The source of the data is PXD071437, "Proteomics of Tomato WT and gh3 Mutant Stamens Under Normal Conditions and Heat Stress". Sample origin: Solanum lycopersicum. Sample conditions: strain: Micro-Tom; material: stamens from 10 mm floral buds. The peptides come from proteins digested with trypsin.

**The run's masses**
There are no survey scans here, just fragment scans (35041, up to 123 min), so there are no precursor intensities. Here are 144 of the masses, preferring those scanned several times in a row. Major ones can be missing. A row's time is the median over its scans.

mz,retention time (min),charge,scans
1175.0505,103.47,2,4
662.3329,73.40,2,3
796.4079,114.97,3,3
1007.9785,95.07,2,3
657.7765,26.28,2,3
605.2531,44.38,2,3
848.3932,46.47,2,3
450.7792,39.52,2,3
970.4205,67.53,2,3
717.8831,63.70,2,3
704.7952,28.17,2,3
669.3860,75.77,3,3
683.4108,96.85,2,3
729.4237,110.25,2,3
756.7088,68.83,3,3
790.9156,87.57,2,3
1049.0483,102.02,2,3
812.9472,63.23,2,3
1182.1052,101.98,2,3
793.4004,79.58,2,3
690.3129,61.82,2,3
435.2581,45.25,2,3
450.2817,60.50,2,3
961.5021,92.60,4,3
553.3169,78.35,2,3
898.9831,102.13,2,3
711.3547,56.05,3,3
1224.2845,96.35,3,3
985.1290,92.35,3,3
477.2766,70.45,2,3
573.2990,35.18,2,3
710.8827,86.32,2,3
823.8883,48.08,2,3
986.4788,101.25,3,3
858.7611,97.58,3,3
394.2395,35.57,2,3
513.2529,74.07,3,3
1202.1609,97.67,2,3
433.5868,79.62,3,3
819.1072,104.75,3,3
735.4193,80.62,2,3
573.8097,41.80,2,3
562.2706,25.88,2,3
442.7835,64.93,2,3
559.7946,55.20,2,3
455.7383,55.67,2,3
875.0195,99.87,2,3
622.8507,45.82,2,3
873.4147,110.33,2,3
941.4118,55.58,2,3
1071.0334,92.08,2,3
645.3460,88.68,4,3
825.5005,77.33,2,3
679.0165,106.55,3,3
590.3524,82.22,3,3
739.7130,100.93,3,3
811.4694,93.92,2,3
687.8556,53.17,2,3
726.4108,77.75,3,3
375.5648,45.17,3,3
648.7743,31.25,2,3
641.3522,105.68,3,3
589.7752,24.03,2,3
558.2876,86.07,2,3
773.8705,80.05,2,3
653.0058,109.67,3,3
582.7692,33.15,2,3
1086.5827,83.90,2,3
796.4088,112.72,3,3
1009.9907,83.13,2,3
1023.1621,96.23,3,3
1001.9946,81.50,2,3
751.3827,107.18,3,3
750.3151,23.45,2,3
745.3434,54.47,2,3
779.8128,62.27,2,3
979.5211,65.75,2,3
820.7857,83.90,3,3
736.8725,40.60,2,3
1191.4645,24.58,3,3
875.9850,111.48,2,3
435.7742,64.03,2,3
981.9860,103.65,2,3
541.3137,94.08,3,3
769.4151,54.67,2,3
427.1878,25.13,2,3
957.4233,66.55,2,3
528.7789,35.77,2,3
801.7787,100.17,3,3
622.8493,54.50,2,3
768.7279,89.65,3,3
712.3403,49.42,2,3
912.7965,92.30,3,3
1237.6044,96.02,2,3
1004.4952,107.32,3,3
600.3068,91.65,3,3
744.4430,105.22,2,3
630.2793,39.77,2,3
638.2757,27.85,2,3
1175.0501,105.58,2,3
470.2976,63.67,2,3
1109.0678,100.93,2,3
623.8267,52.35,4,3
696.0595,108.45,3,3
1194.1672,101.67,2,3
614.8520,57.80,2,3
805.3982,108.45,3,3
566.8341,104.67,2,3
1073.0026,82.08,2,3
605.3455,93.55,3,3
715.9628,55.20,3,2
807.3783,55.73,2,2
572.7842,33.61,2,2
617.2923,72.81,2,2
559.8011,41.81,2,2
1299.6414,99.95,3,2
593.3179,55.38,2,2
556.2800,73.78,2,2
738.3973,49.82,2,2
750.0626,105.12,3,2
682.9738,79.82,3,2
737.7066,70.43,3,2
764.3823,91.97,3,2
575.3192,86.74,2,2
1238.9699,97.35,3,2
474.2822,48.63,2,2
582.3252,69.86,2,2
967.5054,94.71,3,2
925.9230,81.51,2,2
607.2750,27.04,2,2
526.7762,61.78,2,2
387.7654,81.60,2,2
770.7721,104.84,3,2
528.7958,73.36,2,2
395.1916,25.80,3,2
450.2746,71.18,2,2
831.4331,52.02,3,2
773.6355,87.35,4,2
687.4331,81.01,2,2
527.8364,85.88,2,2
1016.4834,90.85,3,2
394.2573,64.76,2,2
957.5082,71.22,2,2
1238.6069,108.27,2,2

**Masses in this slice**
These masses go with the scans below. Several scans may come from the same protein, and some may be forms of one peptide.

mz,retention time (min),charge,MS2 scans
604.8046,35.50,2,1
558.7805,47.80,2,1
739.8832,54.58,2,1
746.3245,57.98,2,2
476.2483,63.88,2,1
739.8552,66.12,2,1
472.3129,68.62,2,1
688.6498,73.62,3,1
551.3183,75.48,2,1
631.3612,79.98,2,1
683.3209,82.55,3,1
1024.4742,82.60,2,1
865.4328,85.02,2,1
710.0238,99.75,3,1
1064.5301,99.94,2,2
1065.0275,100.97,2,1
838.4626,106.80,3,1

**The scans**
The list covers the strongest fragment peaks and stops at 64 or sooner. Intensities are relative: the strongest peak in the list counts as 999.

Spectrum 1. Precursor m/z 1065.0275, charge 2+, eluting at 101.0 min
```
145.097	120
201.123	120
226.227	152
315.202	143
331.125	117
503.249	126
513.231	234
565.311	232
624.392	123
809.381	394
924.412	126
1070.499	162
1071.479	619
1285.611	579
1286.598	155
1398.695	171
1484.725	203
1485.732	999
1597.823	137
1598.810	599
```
Identified fragments:
565.31 y5
809.38 y7
924.41 y8
1071.48 y9
1285.61 y11
1398.70 y12
1485.73 y13
1598.81 y14
331.13 b4
513.23 b6-H2O
201.12 internal-SI
Ranked matches: {"GGTDSIISLTLFDEN(+0.98)GYGIR": "good"}
From: PLAT domain-containing protein (LOC101262805, A0A3Q7G505)

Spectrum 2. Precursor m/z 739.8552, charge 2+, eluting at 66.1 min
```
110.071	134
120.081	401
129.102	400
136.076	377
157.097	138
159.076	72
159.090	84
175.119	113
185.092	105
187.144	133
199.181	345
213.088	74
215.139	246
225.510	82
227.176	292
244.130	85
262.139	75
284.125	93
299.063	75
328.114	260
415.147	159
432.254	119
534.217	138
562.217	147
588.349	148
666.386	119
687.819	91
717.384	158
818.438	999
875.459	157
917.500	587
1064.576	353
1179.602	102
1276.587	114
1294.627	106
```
Identified fragments:
175.12 y1
432.25 y4
588.35 y6
717.38 y7
818.44 y8
917.50 y9
1064.58 y10
1179.60 y11
1294.63 y12
185.09 b2
415.15 b4
562.22 b5
157.10 a2
534.22 a5
213.09 internal-PD
244.13 internal-GVS
328.11 internal-PDD
120.08 imm F
Ranked matches: {"SPDDFVTEGVSGIR": "good"}
From: Uncharacterized protein (A0A3Q7GNI9)

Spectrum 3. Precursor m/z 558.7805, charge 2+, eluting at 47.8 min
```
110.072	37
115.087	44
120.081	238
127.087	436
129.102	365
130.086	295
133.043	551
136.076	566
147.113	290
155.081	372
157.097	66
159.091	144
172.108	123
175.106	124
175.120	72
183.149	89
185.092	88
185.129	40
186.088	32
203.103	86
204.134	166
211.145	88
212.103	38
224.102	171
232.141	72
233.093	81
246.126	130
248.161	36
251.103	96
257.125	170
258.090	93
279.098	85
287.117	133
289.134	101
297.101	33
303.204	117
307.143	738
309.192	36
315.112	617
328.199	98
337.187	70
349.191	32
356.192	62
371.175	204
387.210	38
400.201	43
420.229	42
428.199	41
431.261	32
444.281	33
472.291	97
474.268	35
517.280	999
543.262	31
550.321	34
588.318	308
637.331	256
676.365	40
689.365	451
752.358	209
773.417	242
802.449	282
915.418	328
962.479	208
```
Identified fragments:
147.11 y1
307.14 y2
420.23 y3
517.28 y4
588.32 y5
689.37 y6
802.45 y7
962.48 y8
155.08 b2
315.11 b3
428.20 b4
129.10 y1-H2O
130.09 y1-NH3
289.13 y2-H2O
297.10 b3-H2O
127.09 a2
287.12 a3
400.20 a4
183.15 internal-PI-CO
211.15 internal-PI
258.09 internal-PC(+57.02)
371.18 internal-PC(+57.02)L
543.26 internal-PC(+57.02)LTA
133.04 imm C(cam)
Ranked matches: {"GPC(+57.02)LTAPIC(+57.02)K": "firm"}
From: PLAT domain-containing protein (LOC101262805, A0A3Q7G505)

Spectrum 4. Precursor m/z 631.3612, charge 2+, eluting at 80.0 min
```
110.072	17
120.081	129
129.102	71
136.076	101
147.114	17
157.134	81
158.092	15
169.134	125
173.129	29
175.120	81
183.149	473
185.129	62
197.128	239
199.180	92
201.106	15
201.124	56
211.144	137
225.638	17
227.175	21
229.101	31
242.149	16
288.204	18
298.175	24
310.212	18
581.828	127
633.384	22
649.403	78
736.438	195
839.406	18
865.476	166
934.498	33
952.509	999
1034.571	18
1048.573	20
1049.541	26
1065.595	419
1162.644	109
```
Identified fragments:
175.12 y1
288.20 y2
649.40 y5
736.44 y6
865.48 y7
952.51 y8
1065.60 y9
1162.64 y10
581.83 y10²⁺
197.13 b2
310.21 b3
158.09 y1-NH3
934.50 y8-H2O
1048.57 y9-NH3
169.13 a2
173.13 internal-IS-CO
183.15 internal-PI-CO
199.18 internal-LL-CO
201.12 internal-IS
211.14 internal-PI
227.18 internal-LL
298.18 internal-PIS
120.08 imm F
Ranked matches: {"VPISESFTLLR": "firm"}
From: Uncharacterized protein (LOC101253444, A0A3Q7F6B4)

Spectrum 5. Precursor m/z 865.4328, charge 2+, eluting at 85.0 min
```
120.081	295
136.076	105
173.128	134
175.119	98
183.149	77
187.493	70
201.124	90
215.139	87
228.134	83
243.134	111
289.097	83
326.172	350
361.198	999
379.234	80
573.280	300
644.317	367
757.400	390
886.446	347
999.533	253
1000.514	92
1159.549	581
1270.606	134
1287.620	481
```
Identified fragments:
175.12 y1
361.20 y2
573.28 y4
644.32 y5
757.40 y6
886.45 y7
999.53 y8
1159.55 y9
1287.62 y10
243.13 b2
1270.61 y10-NH3
326.17 b3-H2O
215.14 a2
173.13 internal-TV-CO
201.12 internal-TV
228.13 internal-VQ
289.10 internal-QC(+57.02)
Ranked matches: {"ELTVQC(+57.02)LEIAPDWR": "firm"}
From: Mitochondrial fission 1 protein (LOC101249972, A0A3Q7IKK2)

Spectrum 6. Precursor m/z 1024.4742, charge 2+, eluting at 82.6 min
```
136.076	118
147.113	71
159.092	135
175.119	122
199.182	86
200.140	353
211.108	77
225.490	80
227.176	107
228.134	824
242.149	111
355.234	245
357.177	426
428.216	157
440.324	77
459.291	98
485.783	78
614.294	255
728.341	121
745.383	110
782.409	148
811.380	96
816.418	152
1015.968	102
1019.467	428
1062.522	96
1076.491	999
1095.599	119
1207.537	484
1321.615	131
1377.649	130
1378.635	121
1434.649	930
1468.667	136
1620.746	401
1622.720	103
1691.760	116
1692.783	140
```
Identified fragments:
175.12 y1
1019.47 y8
1076.49 y9
1207.54 y10
1377.65 y12
1620.75 y14
1691.76 y15
228.13 b2
357.18 b3
428.22 b4
614.29 b5
728.34 b7
1434.65 b14
211.11 b2-NH3
200.14 a2
1015.97 prec-NH3²⁺
136.08 imm Y
159.09 imm W
Ranked matches: {"NLEAWGGLMGPGHNYFER": "firm"}
From: PLAT domain-containing protein (LOC101262805, A0A3Q7G505)

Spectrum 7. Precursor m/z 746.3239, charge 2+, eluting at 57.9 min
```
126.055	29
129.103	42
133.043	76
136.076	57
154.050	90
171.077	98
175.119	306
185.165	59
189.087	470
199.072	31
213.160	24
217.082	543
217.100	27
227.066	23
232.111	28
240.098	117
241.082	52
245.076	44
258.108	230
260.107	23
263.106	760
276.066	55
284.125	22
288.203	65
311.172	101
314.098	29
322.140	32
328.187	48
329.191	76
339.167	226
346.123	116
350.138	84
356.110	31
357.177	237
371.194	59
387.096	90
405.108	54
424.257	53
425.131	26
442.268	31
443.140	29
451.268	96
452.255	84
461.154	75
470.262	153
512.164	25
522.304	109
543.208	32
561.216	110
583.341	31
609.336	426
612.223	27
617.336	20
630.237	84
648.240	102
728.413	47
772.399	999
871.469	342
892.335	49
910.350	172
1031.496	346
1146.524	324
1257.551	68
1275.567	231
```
Identified fragments:
175.12 y1
288.20 y2
451.27 y3
522.30 y4
609.34 y5
772.40 y6
871.47 y7
1031.50 y8
1146.52 y9
1275.57 y10
217.08 b2
346.12 b3
461.15 b4
1257.55 y10-H2O
199.07 b2-H2O
443.14 b4-H2O
189.09 a2
227.07 internal-ED-H2O
232.11 internal-C(+57.02)V-CO
245.08 internal-ED
260.11 internal-C(+57.02)V
276.07 internal-DC(+57.02)
322.14 internal-YSA
387.10 internal-EDC(+57.02)-H2O
405.11 internal-EDC(+57.02)
133.04 imm C(cam)
136.08 imm Y
Ranked matches: {"SEEDC(+57.02)VYSAYIR": "firm"}
From: PLAT domain-containing protein (LOC101262805, A0A3Q7G505)

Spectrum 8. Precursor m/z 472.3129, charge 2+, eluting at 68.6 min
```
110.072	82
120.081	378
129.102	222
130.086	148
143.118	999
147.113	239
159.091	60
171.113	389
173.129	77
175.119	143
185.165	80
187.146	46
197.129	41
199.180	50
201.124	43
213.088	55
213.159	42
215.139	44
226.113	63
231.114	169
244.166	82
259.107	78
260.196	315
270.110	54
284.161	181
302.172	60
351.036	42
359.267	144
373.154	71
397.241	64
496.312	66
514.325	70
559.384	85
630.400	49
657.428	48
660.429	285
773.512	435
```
Identified fragments:
147.11 y1
260.20 y2
359.27 y3
559.38 y5
660.43 y6
773.51 y7
171.11 b2
129.10 y1-H2O
130.09 y1-NH3
143.12 a2
173.13 internal-SI-CO
185.17 internal-VL-CO
187.15 internal-LT-CO
197.13 internal-LT-H2O
201.12 internal-SI
213.16 internal-VL
215.14 internal-LT
284.16 internal-LTS-H2O
302.17 internal-LTS
Ranked matches: {"AVLTSIVLK": "firm"}
From: aspartate kinase (LOC101258399, A0A3Q7E763)

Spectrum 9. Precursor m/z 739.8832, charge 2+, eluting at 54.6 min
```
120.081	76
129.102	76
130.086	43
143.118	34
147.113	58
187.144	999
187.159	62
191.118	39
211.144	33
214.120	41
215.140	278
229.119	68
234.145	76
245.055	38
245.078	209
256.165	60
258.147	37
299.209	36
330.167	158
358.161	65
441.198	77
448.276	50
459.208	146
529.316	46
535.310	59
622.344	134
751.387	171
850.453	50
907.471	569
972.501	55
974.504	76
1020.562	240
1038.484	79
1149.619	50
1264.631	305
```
Identified fragments:
147.11 y1
234.15 y2
448.28 y4
535.31 y5
622.34 y6
751.39 y7
850.45 y8
907.47 y9
1020.56 y10
1149.62 y11
1264.63 y12
215.14 b2
330.17 b3
459.21 b4
129.10 y1-H2O
130.09 y1-NH3
441.20 b4-H2O
187.14 a2
229.12 internal-ID
245.08 internal-DE
358.16 internal-IDE
Ranked matches: {"TIDELGVESSTISK": "firm"}
From: aspartate kinase (LOC101258399, A0A3Q7E763)

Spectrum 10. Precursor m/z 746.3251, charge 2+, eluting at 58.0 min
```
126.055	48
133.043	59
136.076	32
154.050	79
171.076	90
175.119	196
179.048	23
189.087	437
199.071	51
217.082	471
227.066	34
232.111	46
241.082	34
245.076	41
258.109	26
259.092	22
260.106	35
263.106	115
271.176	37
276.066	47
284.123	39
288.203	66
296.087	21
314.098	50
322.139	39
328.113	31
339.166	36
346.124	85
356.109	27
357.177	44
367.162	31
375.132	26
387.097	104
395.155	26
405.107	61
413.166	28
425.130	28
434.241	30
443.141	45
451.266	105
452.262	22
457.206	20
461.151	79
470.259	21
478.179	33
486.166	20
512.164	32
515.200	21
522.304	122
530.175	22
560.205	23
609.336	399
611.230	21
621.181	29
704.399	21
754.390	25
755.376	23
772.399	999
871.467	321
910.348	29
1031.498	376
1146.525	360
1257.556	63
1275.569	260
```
The same precursor as scan 7 and at about the same time. The peaks in common include scan 7's y3, y4, y5, y6, y7, y8, y9 and y10.
Identified fragments:
175.12 y1
288.20 y2
451.27 y3
522.30 y4
609.34 y5
772.40 y6
871.47 y7
1031.50 y8
1146.53 y9
1275.57 y10
217.08 b2
346.12 b3
461.15 b4
621.18 b5
271.18 y2-NH3
434.24 y3-NH3
754.39 y6-H2O
755.38 y6-NH3
1257.56 y10-H2O
199.07 b2-H2O
328.11 b3-H2O
443.14 b4-H2O
189.09 a2
227.07 internal-ED-H2O
232.11 internal-C(+57.02)V-CO
241.08 internal-EE-H2O
245.08 internal-ED
259.09 internal-EE
260.11 internal-C(+57.02)V
276.07 internal-DC(+57.02)
322.14 internal-YSA
375.13 internal-DC(+57.02)V
387.10 internal-EDC(+57.02)-H2O
405.11 internal-EDC(+57.02)
133.04 imm C(cam)
136.08 imm Y
Ranked matches: {"SEEDC(+57.02)VYSAYIR": "firm"}
From: PLAT domain-containing protein (LOC101262805, A0A3Q7G505)

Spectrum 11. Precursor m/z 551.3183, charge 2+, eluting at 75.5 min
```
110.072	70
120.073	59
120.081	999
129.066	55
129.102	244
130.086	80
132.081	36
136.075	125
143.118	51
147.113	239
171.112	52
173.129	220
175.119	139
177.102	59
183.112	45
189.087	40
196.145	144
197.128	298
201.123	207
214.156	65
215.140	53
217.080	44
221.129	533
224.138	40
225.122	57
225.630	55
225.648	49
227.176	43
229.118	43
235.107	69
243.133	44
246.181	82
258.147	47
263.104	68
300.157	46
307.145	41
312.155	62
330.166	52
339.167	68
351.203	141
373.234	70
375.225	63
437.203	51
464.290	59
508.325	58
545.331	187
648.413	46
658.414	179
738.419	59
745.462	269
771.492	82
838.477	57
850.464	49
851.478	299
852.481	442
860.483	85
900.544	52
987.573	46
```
Identified fragments:
147.11 y1
351.20 y3
464.29 y4
648.41 y6
745.46 y7
373.23 y7²⁺
860.48 y8
129.10 y1-H2O
130.09 y1-NH3
224.14 b2-H2O
225.12 b2-NH3
339.17 b3-H2O
437.20 b4-NH3
214.16 a2
120.08 imm F
Ranked matches: {"QIDPALLGFK": "firm"}
From: GYF domain-containing protein (LOC101248198, A0A3Q7GIV5)
Apparently also in the isolation window: LSELLGIEVK, charge 2, m/z 550.83; its peaks: b2 201.12, y2 246.18, b3 330.17, y3 375.23, y5 545.33, y6 658.41, y8 900.54, y9 987.57

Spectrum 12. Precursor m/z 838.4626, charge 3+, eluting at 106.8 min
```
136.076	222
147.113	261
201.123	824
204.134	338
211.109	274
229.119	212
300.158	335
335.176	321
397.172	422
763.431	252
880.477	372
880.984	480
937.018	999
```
Identified fragments:
147.11 y1
204.13 y2
335.18 y3
763.43 y14²⁺
880.48 y16²⁺
937.02 y17²⁺
229.12 b2
300.16 b3
211.11 b2-H2O
397.17 b4-H2O
201.12 a2
880.98 y16²⁺ M+1
Ranked matches: {"EVADLILSFPEERPVIVLSAMGK": "good"}
From: aspartate kinase (LOC101258399, A0A3Q7E763)

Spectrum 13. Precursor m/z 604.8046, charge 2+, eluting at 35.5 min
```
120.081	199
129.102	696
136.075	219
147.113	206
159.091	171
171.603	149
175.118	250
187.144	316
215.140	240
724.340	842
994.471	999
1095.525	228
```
Identified fragments:
175.12 y1
724.34 y6
994.47 y10
1095.53 y11
215.14 b2
187.14 a2
120.08 imm F
Ranked matches: {"ITGGGVSNNSFR": "good"}
From: GYF domain-containing protein (LOC101248198, A0A3Q7GIV5)

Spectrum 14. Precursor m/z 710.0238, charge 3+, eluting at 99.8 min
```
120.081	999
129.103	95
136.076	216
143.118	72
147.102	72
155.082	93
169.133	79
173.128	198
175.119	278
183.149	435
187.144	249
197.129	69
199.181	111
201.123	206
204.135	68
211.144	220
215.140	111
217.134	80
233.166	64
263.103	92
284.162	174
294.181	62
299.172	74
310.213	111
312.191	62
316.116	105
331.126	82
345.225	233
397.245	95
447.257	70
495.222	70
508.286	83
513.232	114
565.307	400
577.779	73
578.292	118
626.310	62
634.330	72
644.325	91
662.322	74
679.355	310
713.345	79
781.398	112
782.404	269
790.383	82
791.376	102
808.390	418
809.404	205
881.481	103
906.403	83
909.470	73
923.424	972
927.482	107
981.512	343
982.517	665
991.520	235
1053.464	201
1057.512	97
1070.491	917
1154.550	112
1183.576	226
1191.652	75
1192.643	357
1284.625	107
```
Relative to scan 1, this peptide measures about 0.99 Da lighter. Shared peaks include that scan's b4 and y5. Shifted by that mass: that scan's y7 to 808.39, y8 to 923.42, y9 to 1070.49, y11 to 1284.63.
Identified fragments:
175.12 y1
345.23 y3
508.29 y4
565.31 y5
679.36 y6
808.39 y7
923.42 y8
1070.49 y9
1183.58 y10
1284.63 y11
331.13 b4
644.33 b7
662.32 y6-NH3
790.38 y7-H2O
791.38 y7-NH3
906.40 y8-NH3
1053.46 y9-NH3
513.23 b6-H2O
626.31 b7-H2O
713.35 b8-H2O
927.48 b10-H2O
173.13 internal-SI-CO
187.14 internal-LT-CO
197.13 internal-LT-H2O
201.12 internal-SI
215.14 internal-LT
263.10 internal-FD
120.08 imm F
136.08 imm Y
Ranked matches: {"GGTDSIISLTLFDENGYGIR": "firm"}
From: PLAT domain-containing protein (LOC101262805, A0A3Q7G505)
Apparently also in the isolation window: IIPITVFSFAGPR, charge 2, m/z 709.41; its peaks: y6 634.33, y7 781.40, y9 981.51, y11 1191.65

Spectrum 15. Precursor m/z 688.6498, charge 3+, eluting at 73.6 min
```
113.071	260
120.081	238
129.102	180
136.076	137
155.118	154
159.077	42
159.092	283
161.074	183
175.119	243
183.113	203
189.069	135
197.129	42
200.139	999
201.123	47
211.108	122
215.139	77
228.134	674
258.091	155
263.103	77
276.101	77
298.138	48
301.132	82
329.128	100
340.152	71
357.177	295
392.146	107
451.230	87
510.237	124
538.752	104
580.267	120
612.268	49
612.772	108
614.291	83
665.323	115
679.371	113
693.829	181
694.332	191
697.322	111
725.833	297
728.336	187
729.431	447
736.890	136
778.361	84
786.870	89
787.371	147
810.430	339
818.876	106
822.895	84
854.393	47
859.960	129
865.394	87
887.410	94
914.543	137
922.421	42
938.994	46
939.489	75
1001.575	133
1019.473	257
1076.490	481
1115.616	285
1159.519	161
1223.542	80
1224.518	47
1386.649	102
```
Compared with scan 6, the neutral mass is about 15.99 Da heavier. Shared peaks include that scan's b2, b3, b5, b7, y1, y8 and y9. Shifted by that mass: scan 6's y10 to 1223.54.
Identified fragments:
175.12 y1
451.23 y3
865.39 y6
922.42 y7
1019.47 y8
510.24 y8²⁺
1076.49 y9
538.75 y9²⁺
1223.54 y10
612.27 y10²⁺
697.32 y12²⁺
818.88 y14²⁺
854.39 y15²⁺
228.13 b2
357.18 b3
614.29 b5
728.34 b7
725.83 b14²⁺
580.27 y10-CH4SO²⁺
665.32 y12-CH4SO²⁺
1386.65 y13-CH4SO
786.87 y14-CH4SO²⁺
211.11 b2-NH3
340.15 b3-NH3
200.14 a2
301.13 internal-WGG
120.08 imm F
136.08 imm Y
159.09 imm W
787.37 y14-CH4SO²⁺ M+1
Ranked matches: {"NLEAWGGLM(+15.99)GPGHNYFER": "firm"}
From: PLAT domain-containing protein (LOC101262805, A0A3Q7G505)
Apparently also in the isolation window: GMSAVFDEINSGKPVTSGLR, charge 3, m/z 689.02; its peaks: b2 189.07, b3 276.10, y7 729.43, y9 914.54, y10 1001.58, y11 1115.62

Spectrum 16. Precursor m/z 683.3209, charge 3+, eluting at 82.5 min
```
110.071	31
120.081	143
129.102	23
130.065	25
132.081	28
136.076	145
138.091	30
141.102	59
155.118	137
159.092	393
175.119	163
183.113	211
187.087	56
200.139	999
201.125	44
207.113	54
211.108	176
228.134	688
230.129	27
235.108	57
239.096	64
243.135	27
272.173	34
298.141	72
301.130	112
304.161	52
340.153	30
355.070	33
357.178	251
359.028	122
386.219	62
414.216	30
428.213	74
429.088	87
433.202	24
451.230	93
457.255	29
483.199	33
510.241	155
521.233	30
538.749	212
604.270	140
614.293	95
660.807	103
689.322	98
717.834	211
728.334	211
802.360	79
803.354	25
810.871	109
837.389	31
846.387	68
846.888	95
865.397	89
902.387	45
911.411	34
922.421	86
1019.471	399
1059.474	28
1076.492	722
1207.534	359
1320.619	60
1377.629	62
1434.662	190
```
Same neutral mass as scan 6, at another charge and at about the same time. The peaks in common include scan 6's b5, b7, b14, y1, y8, y9, y10 and y12.
Identified fragments:
175.12 y1
304.16 y2
451.23 y3
865.40 y6
433.20 y6²⁺
922.42 y7
1019.47 y8
510.24 y8²⁺
1076.49 y9
538.75 y9²⁺
1207.53 y10
604.27 y10²⁺
1377.63 y12
689.32 y12²⁺
810.87 y14²⁺
846.39 y15²⁺
228.13 b2
357.18 b3
428.21 b4
614.29 b5
728.33 b7
1320.62 b13
660.81 b13²⁺
1434.66 b14
717.83 b14²⁺
1059.47 y9-NH3
802.36 y14-NH3²⁺
837.39 y15-H2O²⁺
211.11 b2-NH3
340.15 b3-NH3
200.14 a2
243.14 internal-LE
301.13 internal-WGG
414.22 internal-WGGL
110.07 imm H
120.08 imm F
136.08 imm Y
159.09 imm W
846.89 y15²⁺ M+1
Ranked matches: {"NLEAWGGLMGPGHNYFER": "firm"}
From: PLAT domain-containing protein (LOC101262805, A0A3Q7G505)

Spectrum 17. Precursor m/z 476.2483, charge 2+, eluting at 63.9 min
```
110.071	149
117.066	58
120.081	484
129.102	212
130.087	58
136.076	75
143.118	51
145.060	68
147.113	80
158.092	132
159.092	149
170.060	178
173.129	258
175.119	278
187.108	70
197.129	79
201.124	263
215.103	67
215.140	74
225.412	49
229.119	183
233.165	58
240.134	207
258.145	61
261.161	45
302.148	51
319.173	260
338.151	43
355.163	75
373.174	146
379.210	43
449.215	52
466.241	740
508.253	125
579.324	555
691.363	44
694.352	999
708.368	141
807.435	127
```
Identified fragments:
175.12 y1
319.17 y3
466.24 y4
579.32 y5
694.35 y6
807.44 y7
145.06 b2
258.15 b3
373.17 b4
158.09 y1-NH3
302.15 y3-NH3
449.22 y4-NH3
240.13 b3-H2O
355.16 b4-H2O
117.07 a2
173.13 internal-SL-CO
201.12 internal-SL
229.12 internal-LD
233.17 internal-IF-CO
261.16 internal-IF
120.08 imm F
Ranked matches: {"GSLDIFSGR": "firm"}
From: PLAT domain-containing protein (LOC101262805, A0A3Q7G505)

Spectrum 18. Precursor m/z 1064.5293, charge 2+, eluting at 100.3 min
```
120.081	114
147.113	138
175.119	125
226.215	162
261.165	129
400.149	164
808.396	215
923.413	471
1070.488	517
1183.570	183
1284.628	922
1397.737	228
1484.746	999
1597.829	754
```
The same neutral mass as scan 14, in a different charge state. The peaks in common include that scan's y1, y7, y8, y9, y10 and y11.
Identified fragments:
175.12 y1
808.40 y7
923.41 y8
1070.49 y9
1183.57 y10
1284.63 y11
1484.75 y13
1597.83 y14
400.15 b5-H2O
120.08 imm F
Ranked matches: {"GGTDSIISLTLFDENGYGIR": "good"}
From: PLAT domain-containing protein (LOC101262805, A0A3Q7G505)

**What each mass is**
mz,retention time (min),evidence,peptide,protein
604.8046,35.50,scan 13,ITGGGVSNNSFR,GYF domain-containing protein (A0A3Q7GIV5)
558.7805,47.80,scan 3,GPC(+57.02)LTAPIC(+57.02)K,PLAT domain-containing protein (A0A3Q7G505)
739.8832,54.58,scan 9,TIDELGVESSTISK,aspartate kinase (A0A3Q7E763)
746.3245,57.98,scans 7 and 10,SEEDC(+57.02)VYSAYIR,PLAT domain-containing protein (A0A3Q7G505)
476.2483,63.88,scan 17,GSLDIFSGR,PLAT domain-containing protein (A0A3Q7G505)
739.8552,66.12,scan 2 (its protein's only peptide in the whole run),SPDDFVTEGVSGIR,Uncharacterized protein (A0A3Q7GNI9) (rests on one peptide)
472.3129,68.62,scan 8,AVLTSIVLK,aspartate kinase (A0A3Q7E763)
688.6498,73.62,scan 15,NLEAWGGLM(+15.99)GPGHNYFER,PLAT domain-containing protein (A0A3Q7G505)
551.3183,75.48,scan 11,QIDPALLGFK,GYF domain-containing protein (A0A3Q7GIV5)
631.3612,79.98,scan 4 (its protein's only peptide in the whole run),VPISESFTLLR,Uncharacterized protein (A0A3Q7F6B4) (rests on one peptide)
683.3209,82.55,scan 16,NLEAWGGLMGPGHNYFER,PLAT domain-containing protein (A0A3Q7G505)
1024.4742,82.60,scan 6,NLEAWGGLMGPGHNYFER,PLAT domain-containing protein (A0A3Q7G505)
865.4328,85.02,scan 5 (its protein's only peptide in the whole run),ELTVQC(+57.02)LEIAPDWR,Mitochondrial fission 1 protein (A0A3Q7IKK2) (rests on one peptide)
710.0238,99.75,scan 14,GGTDSIISLTLFDENGYGIR,PLAT domain-containing protein (A0A3Q7G505)
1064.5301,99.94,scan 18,GGTDSIISLTLFDENGYGIR,PLAT domain-containing protein (A0A3Q7G505)
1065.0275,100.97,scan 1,GGTDSIISLTLFDEN(+0.98)GYGIR,PLAT domain-containing protein (A0A3Q7G505)
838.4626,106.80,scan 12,EVADLILSFPEERPVIVLSAMGK,aspartate kinase (A0A3Q7E763)

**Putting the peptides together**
- Scans 1, 3, 6, 7, 10, 14, 15, 16, 17 and 18: 5 peptides of PLAT domain-containing protein (LOC101262805, A0A3Q7G505). These scans cover residues 31-42, 49-68 and 71-107 of its 188 residues.
- Scans 8, 9 and 12: 3 peptides of aspartate kinase (LOC101258399, A0A3Q7E763). These scans cover residues 99-121, 157-170 and 383-391 of its 567 residues.
- Scans 11 and 13: 2 peptides of GYF domain-containing protein (LOC101248198, A0A3Q7GIV5). These scans cover residues 339-350 and 1536-1545 of its 1561 residues.